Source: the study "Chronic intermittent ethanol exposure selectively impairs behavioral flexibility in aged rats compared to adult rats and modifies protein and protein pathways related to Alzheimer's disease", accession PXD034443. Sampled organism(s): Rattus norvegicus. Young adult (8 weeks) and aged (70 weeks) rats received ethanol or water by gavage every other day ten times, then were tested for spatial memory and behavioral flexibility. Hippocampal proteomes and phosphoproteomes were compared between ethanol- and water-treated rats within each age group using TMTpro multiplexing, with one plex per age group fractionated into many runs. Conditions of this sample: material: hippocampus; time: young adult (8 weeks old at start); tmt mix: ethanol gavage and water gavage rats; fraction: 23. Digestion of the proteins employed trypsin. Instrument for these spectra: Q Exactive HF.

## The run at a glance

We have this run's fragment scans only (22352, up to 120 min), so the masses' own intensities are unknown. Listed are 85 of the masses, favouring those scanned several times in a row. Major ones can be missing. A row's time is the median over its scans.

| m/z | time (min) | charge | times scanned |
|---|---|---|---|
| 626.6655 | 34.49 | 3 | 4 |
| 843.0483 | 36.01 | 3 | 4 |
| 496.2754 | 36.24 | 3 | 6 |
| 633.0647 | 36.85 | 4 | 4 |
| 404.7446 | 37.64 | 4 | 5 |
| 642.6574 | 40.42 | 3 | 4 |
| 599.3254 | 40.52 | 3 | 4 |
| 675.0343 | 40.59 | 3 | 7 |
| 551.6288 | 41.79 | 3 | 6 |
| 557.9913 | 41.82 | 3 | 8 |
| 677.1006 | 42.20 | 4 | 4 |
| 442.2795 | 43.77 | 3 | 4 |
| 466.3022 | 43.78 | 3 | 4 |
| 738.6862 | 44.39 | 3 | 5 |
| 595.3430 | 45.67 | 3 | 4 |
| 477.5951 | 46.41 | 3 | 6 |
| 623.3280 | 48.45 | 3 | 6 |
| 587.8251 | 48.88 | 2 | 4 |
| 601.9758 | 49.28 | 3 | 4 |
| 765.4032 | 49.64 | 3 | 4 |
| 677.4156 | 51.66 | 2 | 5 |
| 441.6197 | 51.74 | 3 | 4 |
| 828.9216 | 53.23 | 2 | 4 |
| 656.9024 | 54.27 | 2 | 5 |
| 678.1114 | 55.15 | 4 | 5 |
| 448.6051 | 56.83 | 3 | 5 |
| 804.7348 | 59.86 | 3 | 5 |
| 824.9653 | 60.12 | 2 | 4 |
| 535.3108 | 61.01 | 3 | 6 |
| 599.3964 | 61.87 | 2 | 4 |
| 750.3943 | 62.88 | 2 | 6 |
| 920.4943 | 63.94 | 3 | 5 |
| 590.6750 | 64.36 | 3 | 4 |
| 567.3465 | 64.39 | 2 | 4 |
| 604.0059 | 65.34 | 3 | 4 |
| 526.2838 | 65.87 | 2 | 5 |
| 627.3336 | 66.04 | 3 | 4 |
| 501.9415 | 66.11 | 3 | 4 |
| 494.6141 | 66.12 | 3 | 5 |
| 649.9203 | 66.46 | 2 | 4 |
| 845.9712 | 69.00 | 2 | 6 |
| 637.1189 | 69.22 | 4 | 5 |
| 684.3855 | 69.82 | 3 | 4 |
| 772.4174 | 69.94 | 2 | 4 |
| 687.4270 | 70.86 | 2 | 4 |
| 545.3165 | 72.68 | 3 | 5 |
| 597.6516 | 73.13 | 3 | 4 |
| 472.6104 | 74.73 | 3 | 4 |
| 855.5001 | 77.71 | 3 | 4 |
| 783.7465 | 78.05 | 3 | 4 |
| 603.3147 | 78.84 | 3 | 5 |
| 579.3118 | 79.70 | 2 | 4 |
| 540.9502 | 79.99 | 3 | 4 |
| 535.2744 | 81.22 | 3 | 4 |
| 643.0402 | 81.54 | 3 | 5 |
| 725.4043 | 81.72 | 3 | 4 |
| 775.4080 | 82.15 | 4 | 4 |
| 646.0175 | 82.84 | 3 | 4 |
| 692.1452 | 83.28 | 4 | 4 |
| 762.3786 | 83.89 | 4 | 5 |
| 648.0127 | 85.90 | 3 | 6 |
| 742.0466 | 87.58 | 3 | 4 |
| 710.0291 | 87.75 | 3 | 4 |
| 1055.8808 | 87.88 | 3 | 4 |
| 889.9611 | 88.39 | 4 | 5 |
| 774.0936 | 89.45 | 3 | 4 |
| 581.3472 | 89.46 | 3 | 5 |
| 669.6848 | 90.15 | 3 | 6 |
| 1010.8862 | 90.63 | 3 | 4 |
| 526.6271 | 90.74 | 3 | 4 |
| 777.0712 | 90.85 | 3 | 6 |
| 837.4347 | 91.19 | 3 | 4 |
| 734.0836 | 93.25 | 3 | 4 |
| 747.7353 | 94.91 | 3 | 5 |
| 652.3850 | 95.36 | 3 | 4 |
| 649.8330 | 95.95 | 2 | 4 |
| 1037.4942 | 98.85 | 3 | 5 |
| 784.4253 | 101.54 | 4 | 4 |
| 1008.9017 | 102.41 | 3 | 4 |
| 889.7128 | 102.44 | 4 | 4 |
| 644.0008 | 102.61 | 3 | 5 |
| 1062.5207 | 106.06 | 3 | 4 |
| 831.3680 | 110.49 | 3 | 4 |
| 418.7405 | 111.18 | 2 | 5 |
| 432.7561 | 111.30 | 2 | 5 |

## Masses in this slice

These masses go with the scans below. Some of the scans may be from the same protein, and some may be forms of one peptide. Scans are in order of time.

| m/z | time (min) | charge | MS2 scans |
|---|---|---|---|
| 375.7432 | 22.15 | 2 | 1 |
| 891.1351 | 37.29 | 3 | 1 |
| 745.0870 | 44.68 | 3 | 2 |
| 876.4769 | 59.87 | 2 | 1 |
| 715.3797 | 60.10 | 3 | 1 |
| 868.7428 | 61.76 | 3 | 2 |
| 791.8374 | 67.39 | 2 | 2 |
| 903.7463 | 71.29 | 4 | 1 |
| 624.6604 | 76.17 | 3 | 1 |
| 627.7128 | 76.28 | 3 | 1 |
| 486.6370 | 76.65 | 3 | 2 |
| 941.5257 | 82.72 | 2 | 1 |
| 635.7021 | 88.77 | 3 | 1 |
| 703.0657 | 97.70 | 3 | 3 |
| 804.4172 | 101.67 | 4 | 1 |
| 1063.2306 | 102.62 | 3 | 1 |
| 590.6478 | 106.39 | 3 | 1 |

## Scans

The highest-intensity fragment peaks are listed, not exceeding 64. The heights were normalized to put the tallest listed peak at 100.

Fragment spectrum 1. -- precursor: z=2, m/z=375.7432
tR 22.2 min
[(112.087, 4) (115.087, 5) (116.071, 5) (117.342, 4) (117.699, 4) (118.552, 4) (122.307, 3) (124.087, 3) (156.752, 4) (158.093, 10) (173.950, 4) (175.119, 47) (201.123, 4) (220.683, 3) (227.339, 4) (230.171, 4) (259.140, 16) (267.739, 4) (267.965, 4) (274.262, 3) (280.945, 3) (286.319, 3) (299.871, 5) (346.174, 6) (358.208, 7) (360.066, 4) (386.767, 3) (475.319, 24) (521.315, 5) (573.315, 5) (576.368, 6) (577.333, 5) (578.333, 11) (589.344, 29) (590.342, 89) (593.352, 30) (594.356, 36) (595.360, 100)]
Fragment matches: no ion series assigned
Hits: no confident match

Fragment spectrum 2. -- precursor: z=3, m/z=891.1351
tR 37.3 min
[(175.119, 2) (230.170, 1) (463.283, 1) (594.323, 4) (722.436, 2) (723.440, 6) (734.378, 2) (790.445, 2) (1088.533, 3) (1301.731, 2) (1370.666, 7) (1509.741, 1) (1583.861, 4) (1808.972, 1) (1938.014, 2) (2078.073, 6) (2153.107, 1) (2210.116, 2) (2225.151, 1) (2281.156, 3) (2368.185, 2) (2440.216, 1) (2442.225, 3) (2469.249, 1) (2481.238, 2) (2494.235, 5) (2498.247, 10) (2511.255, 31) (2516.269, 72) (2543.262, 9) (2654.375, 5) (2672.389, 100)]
Fragment matches: 175.119: y1 +R, 734.378: y7, 1088.533: y10 +PQE, 1370.666: y13 +PGQ, 2078.073: y19, 463.283: b2 +[TMTpro]-SA, 594.323: b3 +M, 790.445: b5 +PV, 1301.731: b9, 1583.861: b12 +PGQ, 1808.972: b14 +PQ, 1938.014: b15 +E, 2153.107: b17 +QS, 1509.741: y14-NH3
Hits:
1. [TMTpro]-SAMPVQQVRPGQPQEQSAVSSR [0.90]
Source protein: Protein transport protein SEC23 (Sec23b, A0A8I5ZKS5)

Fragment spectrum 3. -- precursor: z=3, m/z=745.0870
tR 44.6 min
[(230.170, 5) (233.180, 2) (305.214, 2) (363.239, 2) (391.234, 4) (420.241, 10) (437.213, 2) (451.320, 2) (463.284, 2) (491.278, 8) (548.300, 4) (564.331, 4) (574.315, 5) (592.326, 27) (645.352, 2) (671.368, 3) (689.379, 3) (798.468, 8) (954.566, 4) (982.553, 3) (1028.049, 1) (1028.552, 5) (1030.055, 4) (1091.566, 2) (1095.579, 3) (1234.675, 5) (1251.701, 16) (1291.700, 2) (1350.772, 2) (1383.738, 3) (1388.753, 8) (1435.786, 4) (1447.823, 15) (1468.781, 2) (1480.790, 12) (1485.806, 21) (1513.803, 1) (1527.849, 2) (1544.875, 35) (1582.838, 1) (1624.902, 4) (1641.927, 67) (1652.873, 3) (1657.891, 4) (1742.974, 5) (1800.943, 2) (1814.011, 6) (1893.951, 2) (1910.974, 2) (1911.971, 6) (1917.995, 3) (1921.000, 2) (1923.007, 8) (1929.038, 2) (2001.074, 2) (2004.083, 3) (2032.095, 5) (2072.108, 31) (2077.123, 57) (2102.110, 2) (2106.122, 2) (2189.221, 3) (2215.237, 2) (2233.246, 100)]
Fragment matches: 451.320: y1 +K[TMTpro], 798.468: y4 +PSY, 954.566: y5 +R, 1251.701: y8 +PAE, 1350.772: y9 +V, 1447.823: y10 +P, 1544.875: y11 +P, 1641.927: y12 +P, 1742.974: y13 +T, 1814.011: y14 +A, 420.241: b1 +[TMTpro]-D, 491.278: b2 +A, 592.326: b3 +T, 689.379: b4 +P, 982.553: b7 +PPV, 1435.786: b11, 1234.675: y8-NH3, 1527.849: y11-NH3, 1624.902: y12-NH3, 574.315: b3-H2O, 671.368: b4-H2O, 463.284: a2, 564.331: a3, 2233.246: precursor, 391.234: int(PPPV), 305.214: cleaved tag
Hits:
1. [TMTpro]-DATPPPVPAERPSYK[TMTpro] [0.99]
Source protein: Dmx-like 2 (Dmxl2, F1M3W5)

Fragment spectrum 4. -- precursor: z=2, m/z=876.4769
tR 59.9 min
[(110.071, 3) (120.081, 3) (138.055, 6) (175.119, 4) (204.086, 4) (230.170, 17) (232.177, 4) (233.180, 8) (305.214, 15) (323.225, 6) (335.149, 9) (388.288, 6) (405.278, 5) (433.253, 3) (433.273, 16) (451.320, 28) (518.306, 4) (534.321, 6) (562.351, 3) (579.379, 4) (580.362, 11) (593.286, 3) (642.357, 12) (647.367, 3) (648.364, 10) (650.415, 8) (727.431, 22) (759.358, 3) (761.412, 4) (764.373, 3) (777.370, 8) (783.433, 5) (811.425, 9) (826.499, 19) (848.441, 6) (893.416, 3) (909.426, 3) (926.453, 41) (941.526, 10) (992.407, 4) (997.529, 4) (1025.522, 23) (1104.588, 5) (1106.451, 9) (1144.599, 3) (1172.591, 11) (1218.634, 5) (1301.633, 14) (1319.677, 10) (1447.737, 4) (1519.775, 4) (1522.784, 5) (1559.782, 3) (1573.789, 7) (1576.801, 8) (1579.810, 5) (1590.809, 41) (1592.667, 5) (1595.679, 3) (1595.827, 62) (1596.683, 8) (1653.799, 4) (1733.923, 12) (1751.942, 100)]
Fragment matches: 451.320: y1 +K[TMTpro], 580.362: y2 +E, 727.431: y3 +F, 826.499: y4 +V, 941.526: y5 +D, 1104.588: y6 +Y, 1218.634: y7 +N, 1319.677: y8 +T, 433.273: b1 +[TMTpro]-Q, 534.321: b2 +T, 648.364: b3 +N, 811.425: b4 +Y, 926.453: b5 +D, 1025.522: b6 +V, 1172.591: b7 +F, 1301.633: b8 +E, 562.351: y2-H2O, 909.426: b5-NH3, 405.278: a1, 783.433: a4, 997.529: a6, 1144.599: a7, 1751.942: precursor, 120.081: imm. F, 305.214: cleaved tag
Hits:
1. [TMTpro]-QTNYDVFEK[TMTpro] [0.99]
Source protein: Small ribosomal subunit protein uS15m (Mrps15, Q5XI37)
Likely also present: [TMTpro]-LNDNPWVC[Carbamidomethyl]DC[Carbamidomethyl]R/2 at m/z 876.91, with 175.119: y1, 335.149: y2, 647.367: b3, 761.412: b4, 992.407: y7, 1106.451: y8

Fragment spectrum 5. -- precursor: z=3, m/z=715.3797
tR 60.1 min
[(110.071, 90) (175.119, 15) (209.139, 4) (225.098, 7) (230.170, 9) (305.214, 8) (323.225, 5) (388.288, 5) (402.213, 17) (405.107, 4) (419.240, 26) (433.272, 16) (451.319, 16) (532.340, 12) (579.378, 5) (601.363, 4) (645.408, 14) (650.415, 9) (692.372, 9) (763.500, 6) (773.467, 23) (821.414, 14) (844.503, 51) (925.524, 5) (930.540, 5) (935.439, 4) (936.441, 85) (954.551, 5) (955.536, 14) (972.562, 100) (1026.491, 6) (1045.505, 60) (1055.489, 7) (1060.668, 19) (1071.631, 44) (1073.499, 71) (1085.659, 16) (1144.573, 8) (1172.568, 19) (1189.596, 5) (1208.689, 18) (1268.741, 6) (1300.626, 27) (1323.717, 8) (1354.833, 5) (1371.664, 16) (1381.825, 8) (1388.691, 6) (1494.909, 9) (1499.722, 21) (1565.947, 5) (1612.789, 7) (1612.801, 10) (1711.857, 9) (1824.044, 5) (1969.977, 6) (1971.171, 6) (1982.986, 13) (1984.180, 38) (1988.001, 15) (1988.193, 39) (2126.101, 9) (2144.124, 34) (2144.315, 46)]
Fragment matches: 175.119: y1 +R, 419.240: y3 +PF, 645.408: y5 +IL, 773.467: y6 +Q, 844.503: y7 +A, 972.562: y8 +Q, 1071.631: y9 +V, 1208.689: y10 +H, 1323.717: y11 +D, 1612.789: y13 +C[Carbamidomethyl]E, 1711.857: y14 +V, 433.272: b1 +[TMTpro]-Q, 532.340: b2 +V, 692.372: b3 +C[Carbamidomethyl], 821.414: b4 +E, 936.441: b5 +D, 1073.499: b6 +H, 1172.568: b7 +V, 1300.626: b8 +Q, 1371.664: b9 +A, 1499.722: b10 +Q, 1612.801: b11 +I, 402.213: y3-NH3, 955.536: y8-NH3, 1055.489: b6-H2O, 1045.505: a6, 1144.573: a7, 2144.124: precursor, 405.107: int(C[Carbamidomethyl]ED), 110.071: imm. H, 305.214: cleaved tag
Hits:
1. [TMTpro]-QVC[Carbamidomethyl]EDHVQAQILPFR [0.99]
Source protein: Cullin-4A (Cul4a, B2RYJ3)
Likely also present: [TMTpro]-SNFK[TMTpro]PSLLAQK[TMTpro]/3 at m/z 715.78, with 451.319: y1, 579.378: y2, 650.415: y3, 763.500: y4, 1060.668: y7, 1085.659: b4

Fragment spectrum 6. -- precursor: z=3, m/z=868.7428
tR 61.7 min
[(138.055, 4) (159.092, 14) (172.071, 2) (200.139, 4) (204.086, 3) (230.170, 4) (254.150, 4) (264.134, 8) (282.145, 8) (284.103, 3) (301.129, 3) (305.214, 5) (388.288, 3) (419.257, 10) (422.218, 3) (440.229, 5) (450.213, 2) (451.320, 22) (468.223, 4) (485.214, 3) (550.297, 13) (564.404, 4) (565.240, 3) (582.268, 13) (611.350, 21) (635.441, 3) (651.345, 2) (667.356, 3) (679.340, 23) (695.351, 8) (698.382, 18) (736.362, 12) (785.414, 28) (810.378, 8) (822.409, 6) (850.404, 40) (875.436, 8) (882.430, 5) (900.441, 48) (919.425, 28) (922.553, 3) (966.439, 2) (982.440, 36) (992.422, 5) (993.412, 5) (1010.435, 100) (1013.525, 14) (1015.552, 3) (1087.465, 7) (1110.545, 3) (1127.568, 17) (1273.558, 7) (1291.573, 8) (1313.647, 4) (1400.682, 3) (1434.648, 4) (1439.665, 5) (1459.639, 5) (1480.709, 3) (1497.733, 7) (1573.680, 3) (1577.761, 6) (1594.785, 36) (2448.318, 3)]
Fragment matches: 451.320: y1 +K[TMTpro], 611.350: y2 +C[Carbamidomethyl], 698.382: y3 +S, 785.414: y4 +S, 900.441: y5 +D, 1013.525: y6 +I, 1127.568: y7 +N, 1313.647: y8 +W, 1400.682: y9 +S, 1497.733: y10 +P, 1594.785: y11 +P, 419.257: b1 +[TMTpro]-N, 550.297: b2 +M, 679.340: b3 +E, 736.362: b4 +G, 850.404: b5 +N, 1010.435: b6 +C[Carbamidomethyl], 1291.573: b9 +PPS, 882.430: y5-H2O, 1110.545: y7-NH3, 1480.709: y10-NH3, 1577.761: y11-NH3, 992.422: b6-H2O, 993.412: b6-NH3, 1273.558: b9-H2O, 1459.639: b10-H2O, 1573.680: b11-H2O, 651.345: a3, 822.409: a5, 982.440: a6, 172.071: int(GN), 264.134: int(PPS-H2O), 282.145: int(PPS), 301.129: int(WN), 468.223: int(PPSW), 485.214: int(PSWN), 582.268: int(PPSWN), 695.351: int(PPSWNI), 159.092: imm. W, 305.214: cleaved tag
Hits:
1. [TMTpro]-NMEGNC[Carbamidomethyl]PPSWNIDSSC[Carbamidomethyl]K[TMTpro] [0.99]
Source protein: Transferrin receptor protein 1 (Tfrc, Q99376)

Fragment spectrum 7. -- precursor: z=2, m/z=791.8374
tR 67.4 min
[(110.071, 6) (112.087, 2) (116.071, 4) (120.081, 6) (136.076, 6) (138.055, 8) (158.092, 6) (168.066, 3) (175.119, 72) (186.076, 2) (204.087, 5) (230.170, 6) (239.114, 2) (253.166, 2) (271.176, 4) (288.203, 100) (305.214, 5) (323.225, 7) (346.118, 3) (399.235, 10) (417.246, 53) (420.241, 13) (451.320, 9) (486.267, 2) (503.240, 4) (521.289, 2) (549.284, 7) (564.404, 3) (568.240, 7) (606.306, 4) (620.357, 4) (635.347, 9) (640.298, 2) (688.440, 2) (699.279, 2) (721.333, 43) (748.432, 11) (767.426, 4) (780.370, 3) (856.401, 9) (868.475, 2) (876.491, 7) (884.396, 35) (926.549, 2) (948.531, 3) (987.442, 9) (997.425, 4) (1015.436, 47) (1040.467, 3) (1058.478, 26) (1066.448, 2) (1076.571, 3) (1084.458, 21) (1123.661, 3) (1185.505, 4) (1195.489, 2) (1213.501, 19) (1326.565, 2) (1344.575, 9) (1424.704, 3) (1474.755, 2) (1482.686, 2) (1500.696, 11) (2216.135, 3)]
Fragment matches: 175.119: y1 +R, 288.203: y2 +L, 417.246: y3 +E, 568.240: y4 +C[Trioxidation], 699.279: y5 +M, 420.241: b1 +[TMTpro]-D, 549.284: b2 +E, 606.306: b3 +G, 721.333: b4 +D, 884.396: b5 +Y, 1015.436: b6 +M, 158.092: y1-NH3, 271.176: y2-NH3, 399.235: y3-H2O, 997.425: b6-H2O, 521.289: a2, 856.401: a5, 987.442: a6, 112.087: imm. R-NH3, 136.076: imm. Y, 305.214: cleaved tag
Hits:
1. [TMTpro]-DEGDYMC[Trioxidation]ELR [0.90]
Source protein: Thy-1 membrane glycoprotein (Thy1, P01830)

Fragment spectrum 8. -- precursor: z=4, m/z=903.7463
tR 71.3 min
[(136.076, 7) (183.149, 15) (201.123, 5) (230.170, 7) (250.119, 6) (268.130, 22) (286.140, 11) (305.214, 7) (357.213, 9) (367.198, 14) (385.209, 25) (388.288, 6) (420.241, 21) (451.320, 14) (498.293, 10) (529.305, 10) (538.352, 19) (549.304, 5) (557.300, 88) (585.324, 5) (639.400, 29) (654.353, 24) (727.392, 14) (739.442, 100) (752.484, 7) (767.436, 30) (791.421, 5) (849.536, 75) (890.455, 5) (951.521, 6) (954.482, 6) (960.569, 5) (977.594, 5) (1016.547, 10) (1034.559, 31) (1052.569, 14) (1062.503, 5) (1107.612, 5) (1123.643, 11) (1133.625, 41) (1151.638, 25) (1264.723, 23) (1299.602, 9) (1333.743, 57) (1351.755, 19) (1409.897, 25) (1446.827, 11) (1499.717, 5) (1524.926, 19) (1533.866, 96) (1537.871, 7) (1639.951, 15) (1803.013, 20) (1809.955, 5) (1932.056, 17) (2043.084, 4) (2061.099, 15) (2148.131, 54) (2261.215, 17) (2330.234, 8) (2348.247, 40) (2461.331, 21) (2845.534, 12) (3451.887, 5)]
Fragment matches: 451.320: y1 +K[TMTpro], 538.352: y2 +S, 639.400: y3 +T, 752.484: y4 +L, 849.536: y5 +P, 977.594: y6 +Q, 1409.897: y7 +K[TMTpro], 1524.926: y8 +D, 1639.951: y9 +D, 1803.013: y10 +Y, 1932.056: y11 +E, 2061.099: y12 +E, 2148.131: y13 +S, 2261.215: y14 +I, 2348.247: y15 +S, 2461.331: y16 +I, 2845.534: y20, 420.241: b1 +[TMTpro]-D, 557.300: b2 +H, 654.353: b3 +P, 767.436: b4 +I, 951.521: b6 +PS, 1052.569: b7 +T, 1151.638: b8 +V, 1264.723: b9 +I, 1351.755: b10 +S, 1809.955: b14, 960.569: y6-NH3, 2043.084: y12-H2O, 2330.234: y15-H2O, 1034.559: b7-H2O, 1133.625: b8-H2O, 1333.743: b10-H2O, 1446.827: b11-H2O, 1533.866: b12-H2O, 529.305: a2, 739.442: a4, 1123.643: a8, 201.123: int(TV), 268.130: int(PST-H2O), 286.140: int(PST), 385.209: int(PSTV), 498.293: int(PSTVI), 585.324: int(PSTVIS), 791.421: int(DDK[TMTpro]Q), 136.076: imm. Y, 305.214: cleaved tag
Hits:
1. [TMTpro]-DHPIPSTVISISEEYDDK[TMTpro]QPLTSK[TMTpro] [0.99]
Source protein: Sodium/calcium exchanger 1 (Slc8a1, Q01728)

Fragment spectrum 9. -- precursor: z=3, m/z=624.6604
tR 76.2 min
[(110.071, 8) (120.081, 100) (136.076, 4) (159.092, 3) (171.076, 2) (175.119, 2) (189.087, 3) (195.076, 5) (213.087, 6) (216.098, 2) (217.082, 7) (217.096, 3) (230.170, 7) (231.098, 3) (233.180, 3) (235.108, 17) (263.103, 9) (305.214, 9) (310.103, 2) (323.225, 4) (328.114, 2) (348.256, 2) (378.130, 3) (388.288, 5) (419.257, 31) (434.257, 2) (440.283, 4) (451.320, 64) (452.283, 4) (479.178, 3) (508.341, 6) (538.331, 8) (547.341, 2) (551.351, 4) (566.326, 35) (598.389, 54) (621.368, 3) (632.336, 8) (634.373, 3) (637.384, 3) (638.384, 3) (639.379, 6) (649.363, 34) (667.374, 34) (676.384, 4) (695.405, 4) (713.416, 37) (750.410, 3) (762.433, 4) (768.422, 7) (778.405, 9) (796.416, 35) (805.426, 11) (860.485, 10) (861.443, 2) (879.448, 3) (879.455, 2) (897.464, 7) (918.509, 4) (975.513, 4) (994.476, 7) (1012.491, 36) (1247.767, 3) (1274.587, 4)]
Fragment matches: 451.320: y1 +K[TMTpro], 598.389: y2 +F, 713.416: y3 +D, 860.485: y4 +F, 975.513: y5 +D, 419.257: b1 +[TMTpro]-N, 566.326: b2 +F, 667.374: b3 +T, 796.416: b4 +E, 897.464: b5 +T, 1012.491: b6 +D, 1274.587: b8 +FD, 695.405: y3-H2O, 649.363: b3-H2O, 778.405: b4-H2O, 879.455: b5-H2O, 994.476: b6-H2O, 538.331: a2, 639.379: a3, 768.422: a4, 189.087: int(TD-CO), 213.087: int(TE-H2O), 217.082: int(TD), 231.098: int(TE), 235.108: int(DF-CO), 263.103: int(DF), 378.130: int(DFD), 479.178: int(TDFD), 120.081: imm. F, 305.214: cleaved tag
Hits:
1. [TMTpro]-NFTETDFDFK[TMTpro] [0.99]
Source protein: Dedicator of cyto-kinesis 3 (Dock3, F1M4N6)

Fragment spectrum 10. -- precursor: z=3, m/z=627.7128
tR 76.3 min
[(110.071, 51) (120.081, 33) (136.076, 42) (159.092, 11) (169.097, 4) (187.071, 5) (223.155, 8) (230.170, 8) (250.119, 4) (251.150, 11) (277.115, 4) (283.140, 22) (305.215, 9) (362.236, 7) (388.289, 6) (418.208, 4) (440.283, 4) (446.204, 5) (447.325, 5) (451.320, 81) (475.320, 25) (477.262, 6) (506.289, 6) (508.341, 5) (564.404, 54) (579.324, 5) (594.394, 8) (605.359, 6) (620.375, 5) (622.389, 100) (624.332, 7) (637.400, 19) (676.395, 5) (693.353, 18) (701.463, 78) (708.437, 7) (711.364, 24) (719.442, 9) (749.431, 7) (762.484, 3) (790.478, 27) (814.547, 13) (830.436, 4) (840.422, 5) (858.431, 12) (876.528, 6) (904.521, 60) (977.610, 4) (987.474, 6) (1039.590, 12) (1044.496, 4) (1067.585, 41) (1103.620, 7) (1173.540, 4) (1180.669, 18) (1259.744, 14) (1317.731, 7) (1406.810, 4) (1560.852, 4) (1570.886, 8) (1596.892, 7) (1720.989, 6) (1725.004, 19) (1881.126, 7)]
Fragment matches: 451.320: y1 +K[TMTpro], 564.404: y2 +L, 701.463: y3 +H, 814.547: y4 +I, 977.610: y5 +Y, 1259.744: y8 +PAN, 1406.810: y9 +F, 362.236: b1 +[TMTpro]-G, 475.320: b2 +L, 622.389: b3 +F, 719.442: b4 +P, 790.478: b5 +A, 904.521: b6 +N, 1067.585: b7 +Y, 1180.669: b8 +I, 1317.731: b9 +H, 447.325: a2, 594.394: a3, 762.484: a5, 876.528: a6, 1039.590: a7, 1881.126: precursor, 169.097: int(PA), 223.155: int(IH-CO), 251.150: int(IH), 283.140: int(PAN), 446.204: int(PANY), 110.071: imm. H, 120.081: imm. F, 136.076: imm. Y, 305.215: cleaved tag
Hits:
1. [TMTpro]-GLFPANYIHLK[TMTpro] [0.99]
Source protein: Dedicator of cyto-kinesis 3 (Dock3, F1M4N6)
Likely also present: [TMTpro]-GDFSFEGEAWK[TMTpro]/3 at m/z 627.66, with 477.262: b2, 624.332: b3, 637.400: y2, 708.437: y3, 711.364: b4, 858.431: b5, 987.474: b6, 1044.496: b7, 1173.540: b8

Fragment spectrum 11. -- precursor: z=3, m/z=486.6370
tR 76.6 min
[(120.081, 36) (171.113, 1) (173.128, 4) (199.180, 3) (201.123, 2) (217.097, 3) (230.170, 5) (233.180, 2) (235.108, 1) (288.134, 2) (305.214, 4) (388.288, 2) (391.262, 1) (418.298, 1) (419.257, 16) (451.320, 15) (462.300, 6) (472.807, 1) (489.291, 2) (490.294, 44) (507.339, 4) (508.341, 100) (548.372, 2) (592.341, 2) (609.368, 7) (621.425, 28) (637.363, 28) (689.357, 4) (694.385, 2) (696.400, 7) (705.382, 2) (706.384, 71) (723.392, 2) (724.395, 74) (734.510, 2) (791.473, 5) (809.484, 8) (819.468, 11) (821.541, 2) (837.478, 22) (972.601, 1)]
Fragment matches: 451.320: y1 +K[TMTpro], 508.341: y2 +G, 621.425: y3 +L, 734.510: y4 +L, 821.541: y5 +S, 419.257: b1 +[TMTpro]-N, 490.294: b2 +A, 637.363: b3 +F, 724.395: b4 +S, 837.478: b5 +L, 706.384: b4-H2O, 819.468: b5-H2O, 391.262: a1, 462.300: a2, 609.368: a3, 696.400: a4, 809.484: a5, 171.113: int(LG), 173.128: int(SL-CO), 201.123: int(SL), 217.097: int(FS-H2O), 235.108: int(FS), 120.081: imm. F, 305.214: cleaved tag
Hits:
1. [TMTpro]-NAFSLLGK[TMTpro] [0.99]
Source protein: Dmx-like 2 (Dmxl2, F1M3W5)

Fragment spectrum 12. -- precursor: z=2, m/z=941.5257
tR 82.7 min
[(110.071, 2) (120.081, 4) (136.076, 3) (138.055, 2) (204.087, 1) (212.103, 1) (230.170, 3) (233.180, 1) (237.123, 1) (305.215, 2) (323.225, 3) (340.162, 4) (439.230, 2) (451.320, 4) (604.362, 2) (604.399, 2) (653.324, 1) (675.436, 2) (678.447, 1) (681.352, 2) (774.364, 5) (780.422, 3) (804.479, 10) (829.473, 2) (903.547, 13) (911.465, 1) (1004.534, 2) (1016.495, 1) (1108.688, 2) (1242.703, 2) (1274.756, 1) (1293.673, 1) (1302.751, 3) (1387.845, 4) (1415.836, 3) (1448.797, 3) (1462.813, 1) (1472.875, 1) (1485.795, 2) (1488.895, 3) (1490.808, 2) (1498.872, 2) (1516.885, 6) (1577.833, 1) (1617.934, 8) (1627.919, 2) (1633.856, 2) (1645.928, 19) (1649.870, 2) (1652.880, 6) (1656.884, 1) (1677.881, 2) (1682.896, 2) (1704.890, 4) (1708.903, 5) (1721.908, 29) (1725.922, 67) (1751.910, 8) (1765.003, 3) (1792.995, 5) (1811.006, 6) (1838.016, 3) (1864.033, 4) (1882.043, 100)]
Fragment matches: no ion series assigned
Hits: none found

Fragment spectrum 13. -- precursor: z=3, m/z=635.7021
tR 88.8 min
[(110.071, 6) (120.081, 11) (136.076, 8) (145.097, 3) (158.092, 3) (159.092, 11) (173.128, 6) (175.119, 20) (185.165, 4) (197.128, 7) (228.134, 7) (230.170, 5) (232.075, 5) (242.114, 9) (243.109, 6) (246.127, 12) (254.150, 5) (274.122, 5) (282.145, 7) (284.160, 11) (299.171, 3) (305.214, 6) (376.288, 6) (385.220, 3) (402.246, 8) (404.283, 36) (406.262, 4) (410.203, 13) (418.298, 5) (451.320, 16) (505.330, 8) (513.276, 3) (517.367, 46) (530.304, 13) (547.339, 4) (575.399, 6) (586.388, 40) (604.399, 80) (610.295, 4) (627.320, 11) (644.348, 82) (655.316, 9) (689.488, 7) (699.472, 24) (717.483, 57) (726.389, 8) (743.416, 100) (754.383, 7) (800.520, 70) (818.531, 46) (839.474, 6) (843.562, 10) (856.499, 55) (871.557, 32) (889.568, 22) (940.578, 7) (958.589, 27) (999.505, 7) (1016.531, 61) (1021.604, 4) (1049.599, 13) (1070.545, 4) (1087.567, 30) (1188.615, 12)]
Fragment matches: 175.119: y1 +R, 402.246: y3 +NL, 530.304: y4 +Q, 644.348: y5 +N, 743.416: y6 +V, 856.499: y7 +L, 1016.531: y8 +C[Carbamidomethyl], 1087.567: y9 +A, 1188.615: y10 +T, 404.283: b1 +[TMTpro]-V, 517.367: b2 +I, 604.399: b3 +S, 717.483: b4 +L, 818.531: b5 +T, 889.568: b6 +A, 1049.599: b7 +C[Carbamidomethyl], 158.092: y1-NH3, 385.220: y3-NH3, 513.276: y4-NH3, 627.320: y5-NH3, 726.389: y6-NH3, 839.474: y7-NH3, 999.505: y8-NH3, 1070.545: y9-NH3, 586.388: b3-H2O, 699.472: b4-H2O, 800.520: b5-H2O, 871.557: b6-H2O, 376.288: a1, 689.488: a4, 1021.604: a7, 228.134: int(NL), 232.075: int(AC[Carbamidomethyl]), 243.109: int(NQ), 246.127: int(C[Carbamidomethyl]L-CO), 274.122: int(C[Carbamidomethyl]L), 305.214: cleaved tag
Hits:
1. [TMTpro]-VISLTAC[Carbamidomethyl]LVNQNLR [0.99]
Source protein: Thy-1 membrane glycoprotein (Thy1, P01830)

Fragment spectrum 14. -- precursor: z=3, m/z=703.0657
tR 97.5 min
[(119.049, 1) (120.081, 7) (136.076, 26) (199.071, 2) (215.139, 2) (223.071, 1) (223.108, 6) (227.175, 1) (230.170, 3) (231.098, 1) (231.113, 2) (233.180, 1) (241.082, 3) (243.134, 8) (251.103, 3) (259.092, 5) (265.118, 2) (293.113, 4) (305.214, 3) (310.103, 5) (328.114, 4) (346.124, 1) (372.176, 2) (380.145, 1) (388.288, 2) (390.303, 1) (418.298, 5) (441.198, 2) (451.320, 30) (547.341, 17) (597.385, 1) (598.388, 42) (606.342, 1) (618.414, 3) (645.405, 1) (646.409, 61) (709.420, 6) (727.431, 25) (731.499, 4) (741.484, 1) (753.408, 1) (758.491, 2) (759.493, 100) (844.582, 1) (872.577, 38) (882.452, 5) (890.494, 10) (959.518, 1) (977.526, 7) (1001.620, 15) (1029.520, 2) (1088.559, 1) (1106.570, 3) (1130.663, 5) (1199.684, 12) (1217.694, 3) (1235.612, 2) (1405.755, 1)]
Fragment matches: 451.320: y1 +K[TMTpro], 598.388: y2 +F, 727.431: y3 +E, 890.494: y4 +Y, 977.526: y5 +S, 1106.570: y6 +E, 1235.612: y7 +E, 418.298: b1 +[TMTpro]-L, 547.341: b2 +E, 646.409: b3 +V, 759.493: b4 +I, 872.577: b5 +I, 1001.620: b6 +E, 1130.663: b7 +E, 1217.694: b8 +S, 709.420: y3-H2O, 959.518: y5-H2O, 1088.559: y6-H2O, 741.484: b4-H2O, 1199.684: b8-H2O, 390.303: a1, 618.414: a3, 731.499: a4, 844.582: a5, 215.139: int(IE-CO), 223.108: int(SY-CO), 227.175: int(II), 231.098: int(EE-CO), 241.082: int(EE-H2O), 243.134: int(IE), 251.103: int(SY), 259.092: int(EE), 265.118: int(YE-CO), 293.113: int(YE), 328.114: int(EES-H2O), 346.124: int(EES), 372.176: int(IEE), 380.145: int(ESY), 120.081: imm. F, 136.076: imm. Y, 305.214: cleaved tag
Hits:
1. [TMTpro]-LEVIIEESYEFK[TMTpro] [0.99]
Source protein: Sodium/calcium exchanger 1 (Slc8a1, Q01728) (or a close relative)

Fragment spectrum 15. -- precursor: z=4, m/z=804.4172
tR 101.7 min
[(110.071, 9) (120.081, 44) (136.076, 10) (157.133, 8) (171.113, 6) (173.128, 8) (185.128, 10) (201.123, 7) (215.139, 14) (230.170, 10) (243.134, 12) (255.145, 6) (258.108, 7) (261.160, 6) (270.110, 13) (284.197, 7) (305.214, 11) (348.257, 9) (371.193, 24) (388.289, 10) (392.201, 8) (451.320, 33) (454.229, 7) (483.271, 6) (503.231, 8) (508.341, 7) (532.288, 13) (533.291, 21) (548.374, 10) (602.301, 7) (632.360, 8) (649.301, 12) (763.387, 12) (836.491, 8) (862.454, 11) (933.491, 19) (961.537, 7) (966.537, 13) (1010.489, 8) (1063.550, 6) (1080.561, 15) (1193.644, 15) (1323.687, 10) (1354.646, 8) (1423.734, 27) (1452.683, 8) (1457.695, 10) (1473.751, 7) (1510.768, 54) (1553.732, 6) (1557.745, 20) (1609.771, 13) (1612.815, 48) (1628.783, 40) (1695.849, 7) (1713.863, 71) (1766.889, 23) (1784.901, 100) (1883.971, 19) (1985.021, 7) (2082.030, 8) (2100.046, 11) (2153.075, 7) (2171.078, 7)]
Fragment matches: 451.320: y1 +K[TMTpro], 836.491: y4 +NRD, 483.271: y5 2+ +E, 1080.561: y6 +D, 1193.644: y7 +L, 1423.734: y9 +TE, 1510.768: y10 +S, 243.134: b2 +LE, 371.193: b3 +Q, 649.301: b5 +MF, 1695.849: y12-NH3, 2082.030: y16-NH3, 215.139: a2, 284.197: int(LVA), 392.201: int(MFL), 120.081: imm. F, 305.214: cleaved tag
Hits:
1. LEQMFLVALADTVATTSTELDENRDK[TMTpro] [0.90]
Source protein: Dmx-like 2 (Dmxl2, F1M3W5)

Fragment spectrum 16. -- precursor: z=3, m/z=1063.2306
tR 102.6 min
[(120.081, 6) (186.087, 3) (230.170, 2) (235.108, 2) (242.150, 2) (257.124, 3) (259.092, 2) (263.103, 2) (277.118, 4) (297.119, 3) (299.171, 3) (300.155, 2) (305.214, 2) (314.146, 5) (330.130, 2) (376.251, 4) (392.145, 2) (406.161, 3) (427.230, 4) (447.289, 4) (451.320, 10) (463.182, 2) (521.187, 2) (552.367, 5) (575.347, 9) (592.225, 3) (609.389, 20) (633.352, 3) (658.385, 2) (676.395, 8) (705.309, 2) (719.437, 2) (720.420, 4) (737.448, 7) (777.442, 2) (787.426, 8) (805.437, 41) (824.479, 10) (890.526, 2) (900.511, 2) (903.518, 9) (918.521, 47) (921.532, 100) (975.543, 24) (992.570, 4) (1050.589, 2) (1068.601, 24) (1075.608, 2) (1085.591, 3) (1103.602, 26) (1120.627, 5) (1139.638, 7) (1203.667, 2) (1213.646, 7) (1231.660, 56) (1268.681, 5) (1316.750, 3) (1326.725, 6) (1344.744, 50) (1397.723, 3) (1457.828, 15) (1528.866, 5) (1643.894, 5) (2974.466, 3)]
Fragment matches: 451.320: y1 +K[TMTpro], 552.367: y2 +T, 609.389: y3 +G, 737.448: y4 +Q, 824.479: y5 +S, 921.532: y6 +P, 1068.601: y7 +F, 1139.638: y8 +A, 1268.681: y9 +E, 1397.723: y10 +E, 376.251: b1 +[TMTpro]-A, 447.289: b2 +A, 575.347: b3 +Q, 676.395: b4 +T, 805.437: b5 +E, 918.521: b6 +L, 975.543: b7 +G, 1103.602: b8 +Q, 1231.660: b9 +Q, 1344.744: b10 +I, 1457.828: b11 +L, 1528.866: b12 +A, 1643.894: b13 +D, 719.437: y4-H2O, 720.420: y4-NH3, 903.518: y6-H2O, 1050.589: y7-H2O, 658.385: b4-H2O, 787.426: b5-H2O, 900.511: b6-H2O, 1085.591: b8-H2O, 1213.646: b9-H2O, 1326.725: b10-H2O, 777.442: a5, 890.526: a6, 1075.608: a8, 1203.667: a9, 1316.750: a10, 186.087: int(GQ), 235.108: int(DF-CO), 242.150: int(QI), 257.124: int(QQ), 259.092: int(EE), 263.103: int(DF), 277.118: int(FE), 299.171: int(LGQ), 300.155: int(ELG), 314.146: int(GQQ), 330.130: int(EEA), 392.145: int(DFE), 406.161: int(FEE), 427.230: int(LGQQ), 463.182: int(ADFE), 521.187: int(DFEE), 120.081: imm. F, 305.214: cleaved tag
Hits:
1. [TMTpro]-AAQTELGQQILADFEEAFPSQGTK[TMTpro] [0.99]
Source protein: Vacuolar protein sorting-associated protein 53 homolog (Vps53, A6HGU5)

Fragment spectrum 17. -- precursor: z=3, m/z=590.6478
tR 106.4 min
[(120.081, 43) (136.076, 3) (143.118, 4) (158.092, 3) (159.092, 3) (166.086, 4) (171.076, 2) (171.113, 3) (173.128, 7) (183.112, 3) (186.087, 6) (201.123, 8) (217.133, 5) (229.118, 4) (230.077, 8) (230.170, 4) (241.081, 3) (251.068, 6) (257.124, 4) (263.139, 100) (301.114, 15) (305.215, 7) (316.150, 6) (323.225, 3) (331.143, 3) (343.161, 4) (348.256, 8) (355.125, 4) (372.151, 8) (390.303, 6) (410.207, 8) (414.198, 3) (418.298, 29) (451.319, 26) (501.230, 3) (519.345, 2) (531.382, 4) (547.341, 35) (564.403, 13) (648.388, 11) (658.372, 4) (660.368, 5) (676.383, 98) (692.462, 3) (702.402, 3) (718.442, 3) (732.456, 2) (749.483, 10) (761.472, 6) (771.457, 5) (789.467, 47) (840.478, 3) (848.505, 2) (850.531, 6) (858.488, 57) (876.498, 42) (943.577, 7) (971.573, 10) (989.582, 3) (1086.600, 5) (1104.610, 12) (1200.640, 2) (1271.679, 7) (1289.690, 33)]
Fragment matches: 166.086: y1 +F, 263.139: y2 +P, 410.207: y3 +F, 418.298: b1 +[TMTpro]-I, 547.341: b2 +E, 676.383: b3 +E, 789.467: b4 +L, 876.498: b5 +S, 989.582: b6 +L, 1104.610: b7 +D, 1289.690: b9 +NA, 658.372: b3-H2O, 771.457: b4-H2O, 858.488: b5-H2O, 971.573: b6-H2O, 1086.600: b7-H2O, 1200.640: b8-H2O, 1271.679: b9-H2O, 390.303: a1, 519.345: a2, 648.388: a3, 761.472: a4, 848.505: a5, 158.092: int(NA-CO), 173.128: int(LS-CO), 183.112: int(LS-H2O), 186.087: int(NA), 201.123: int(LS), 229.118: int(LD), 230.077: int(DN), 257.124: int(NAA), 301.114: int(DNA), 316.150: int(SLD), 343.161: int(LDN), 372.151: int(DNAA), 414.198: int(LDNA), 120.081: imm. F, 305.215: cleaved tag
Hits:
1. [TMTpro]-IEELSLDNAAFPF [0.99]
Source protein: Transferrin receptor protein 1 (Tfrc, Q99376)

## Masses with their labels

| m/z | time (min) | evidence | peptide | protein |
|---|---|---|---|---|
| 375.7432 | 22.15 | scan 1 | unknown | - |
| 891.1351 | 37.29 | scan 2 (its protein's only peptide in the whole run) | [TMTpro]-SAMPVQQVRPGQPQEQSAVSSR | Sec23b (rests on one peptide) |
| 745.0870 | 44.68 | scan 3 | [TMTpro]-DATPPPVPAERPSYK[TMTpro] | Dmxl2 |
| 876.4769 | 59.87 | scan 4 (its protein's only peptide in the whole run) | [TMTpro]-QTNYDVFEK[TMTpro] | Mrps15 (rests on one peptide) |
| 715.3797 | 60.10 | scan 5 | [TMTpro]-QVC[Carbamidomethyl]EDHVQAQILPFR | Cul4a |
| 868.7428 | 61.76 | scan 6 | [TMTpro]-NMEGNC[Carbamidomethyl]PPSWNIDSSC[Carbamidomethyl]K[TMTpro] | Tfrc |
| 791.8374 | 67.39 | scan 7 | [TMTpro]-DEGDYMC[Trioxidation]ELR | Thy1 |
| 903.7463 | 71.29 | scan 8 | [TMTpro]-DHPIPSTVISISEEYDDK[TMTpro]QPLTSK[TMTpro] | Slc8a1 |
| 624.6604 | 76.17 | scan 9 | [TMTpro]-NFTETDFDFK[TMTpro] | Dock3 |
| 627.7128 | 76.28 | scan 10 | [TMTpro]-GLFPANYIHLK[TMTpro] | Dock3 |
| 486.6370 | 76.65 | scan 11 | [TMTpro]-NAFSLLGK[TMTpro] | Dmxl2 |
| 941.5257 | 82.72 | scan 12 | unknown | - |
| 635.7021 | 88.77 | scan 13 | [TMTpro]-VISLTAC[Carbamidomethyl]LVNQNLR | Thy1 |
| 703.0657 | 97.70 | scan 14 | [TMTpro]-LEVIIEESYEFK[TMTpro] | Slc8a1 (or a close relative) |
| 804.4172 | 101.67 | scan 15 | LEQMFLVALADTVATTSTELDENRDK[TMTpro] | Dmxl2 |
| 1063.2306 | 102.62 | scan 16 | [TMTpro]-AAQTELGQQILADFEEAFPSQGTK[TMTpro] | Vps53 |
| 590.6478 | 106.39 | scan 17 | [TMTpro]-IEELSLDNAAFPF | Tfrc |

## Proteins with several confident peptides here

- Scans 3, 11 and 15: 3 peptides of Dmx-like 2 (Dmxl2, F1M3W5). These scans cover residues 1530-1555, 1712-1719 and 2430-2444 of its 3056 residues.
- Scans 6 and 17: 2 peptides of Transferrin receptor protein 1 (Tfrc, Q99376). These scans cover residues 349-365 and 533-545 of its 761 residues.
- Scans 7 and 13: 2 peptides of Thy-1 membrane glycoprotein (Thy1, P01830). These scans cover residues 22-35 and 98-107 of its 161 residues.
- Scans 8 and 14: 2 peptides of Sodium/calcium exchanger 1 (Slc8a1, Q01728). These scans cover residues 666-689 and 710-721 of its 971 residues. 1 of the peptides could also come from a close relative.
- Scans 9 and 10: 2 peptides of Dedicator of cyto-kinesis 3 (Dock3, F1M4N6). These scans cover residues 55-65 and 1022-1031 of its 2071 residues.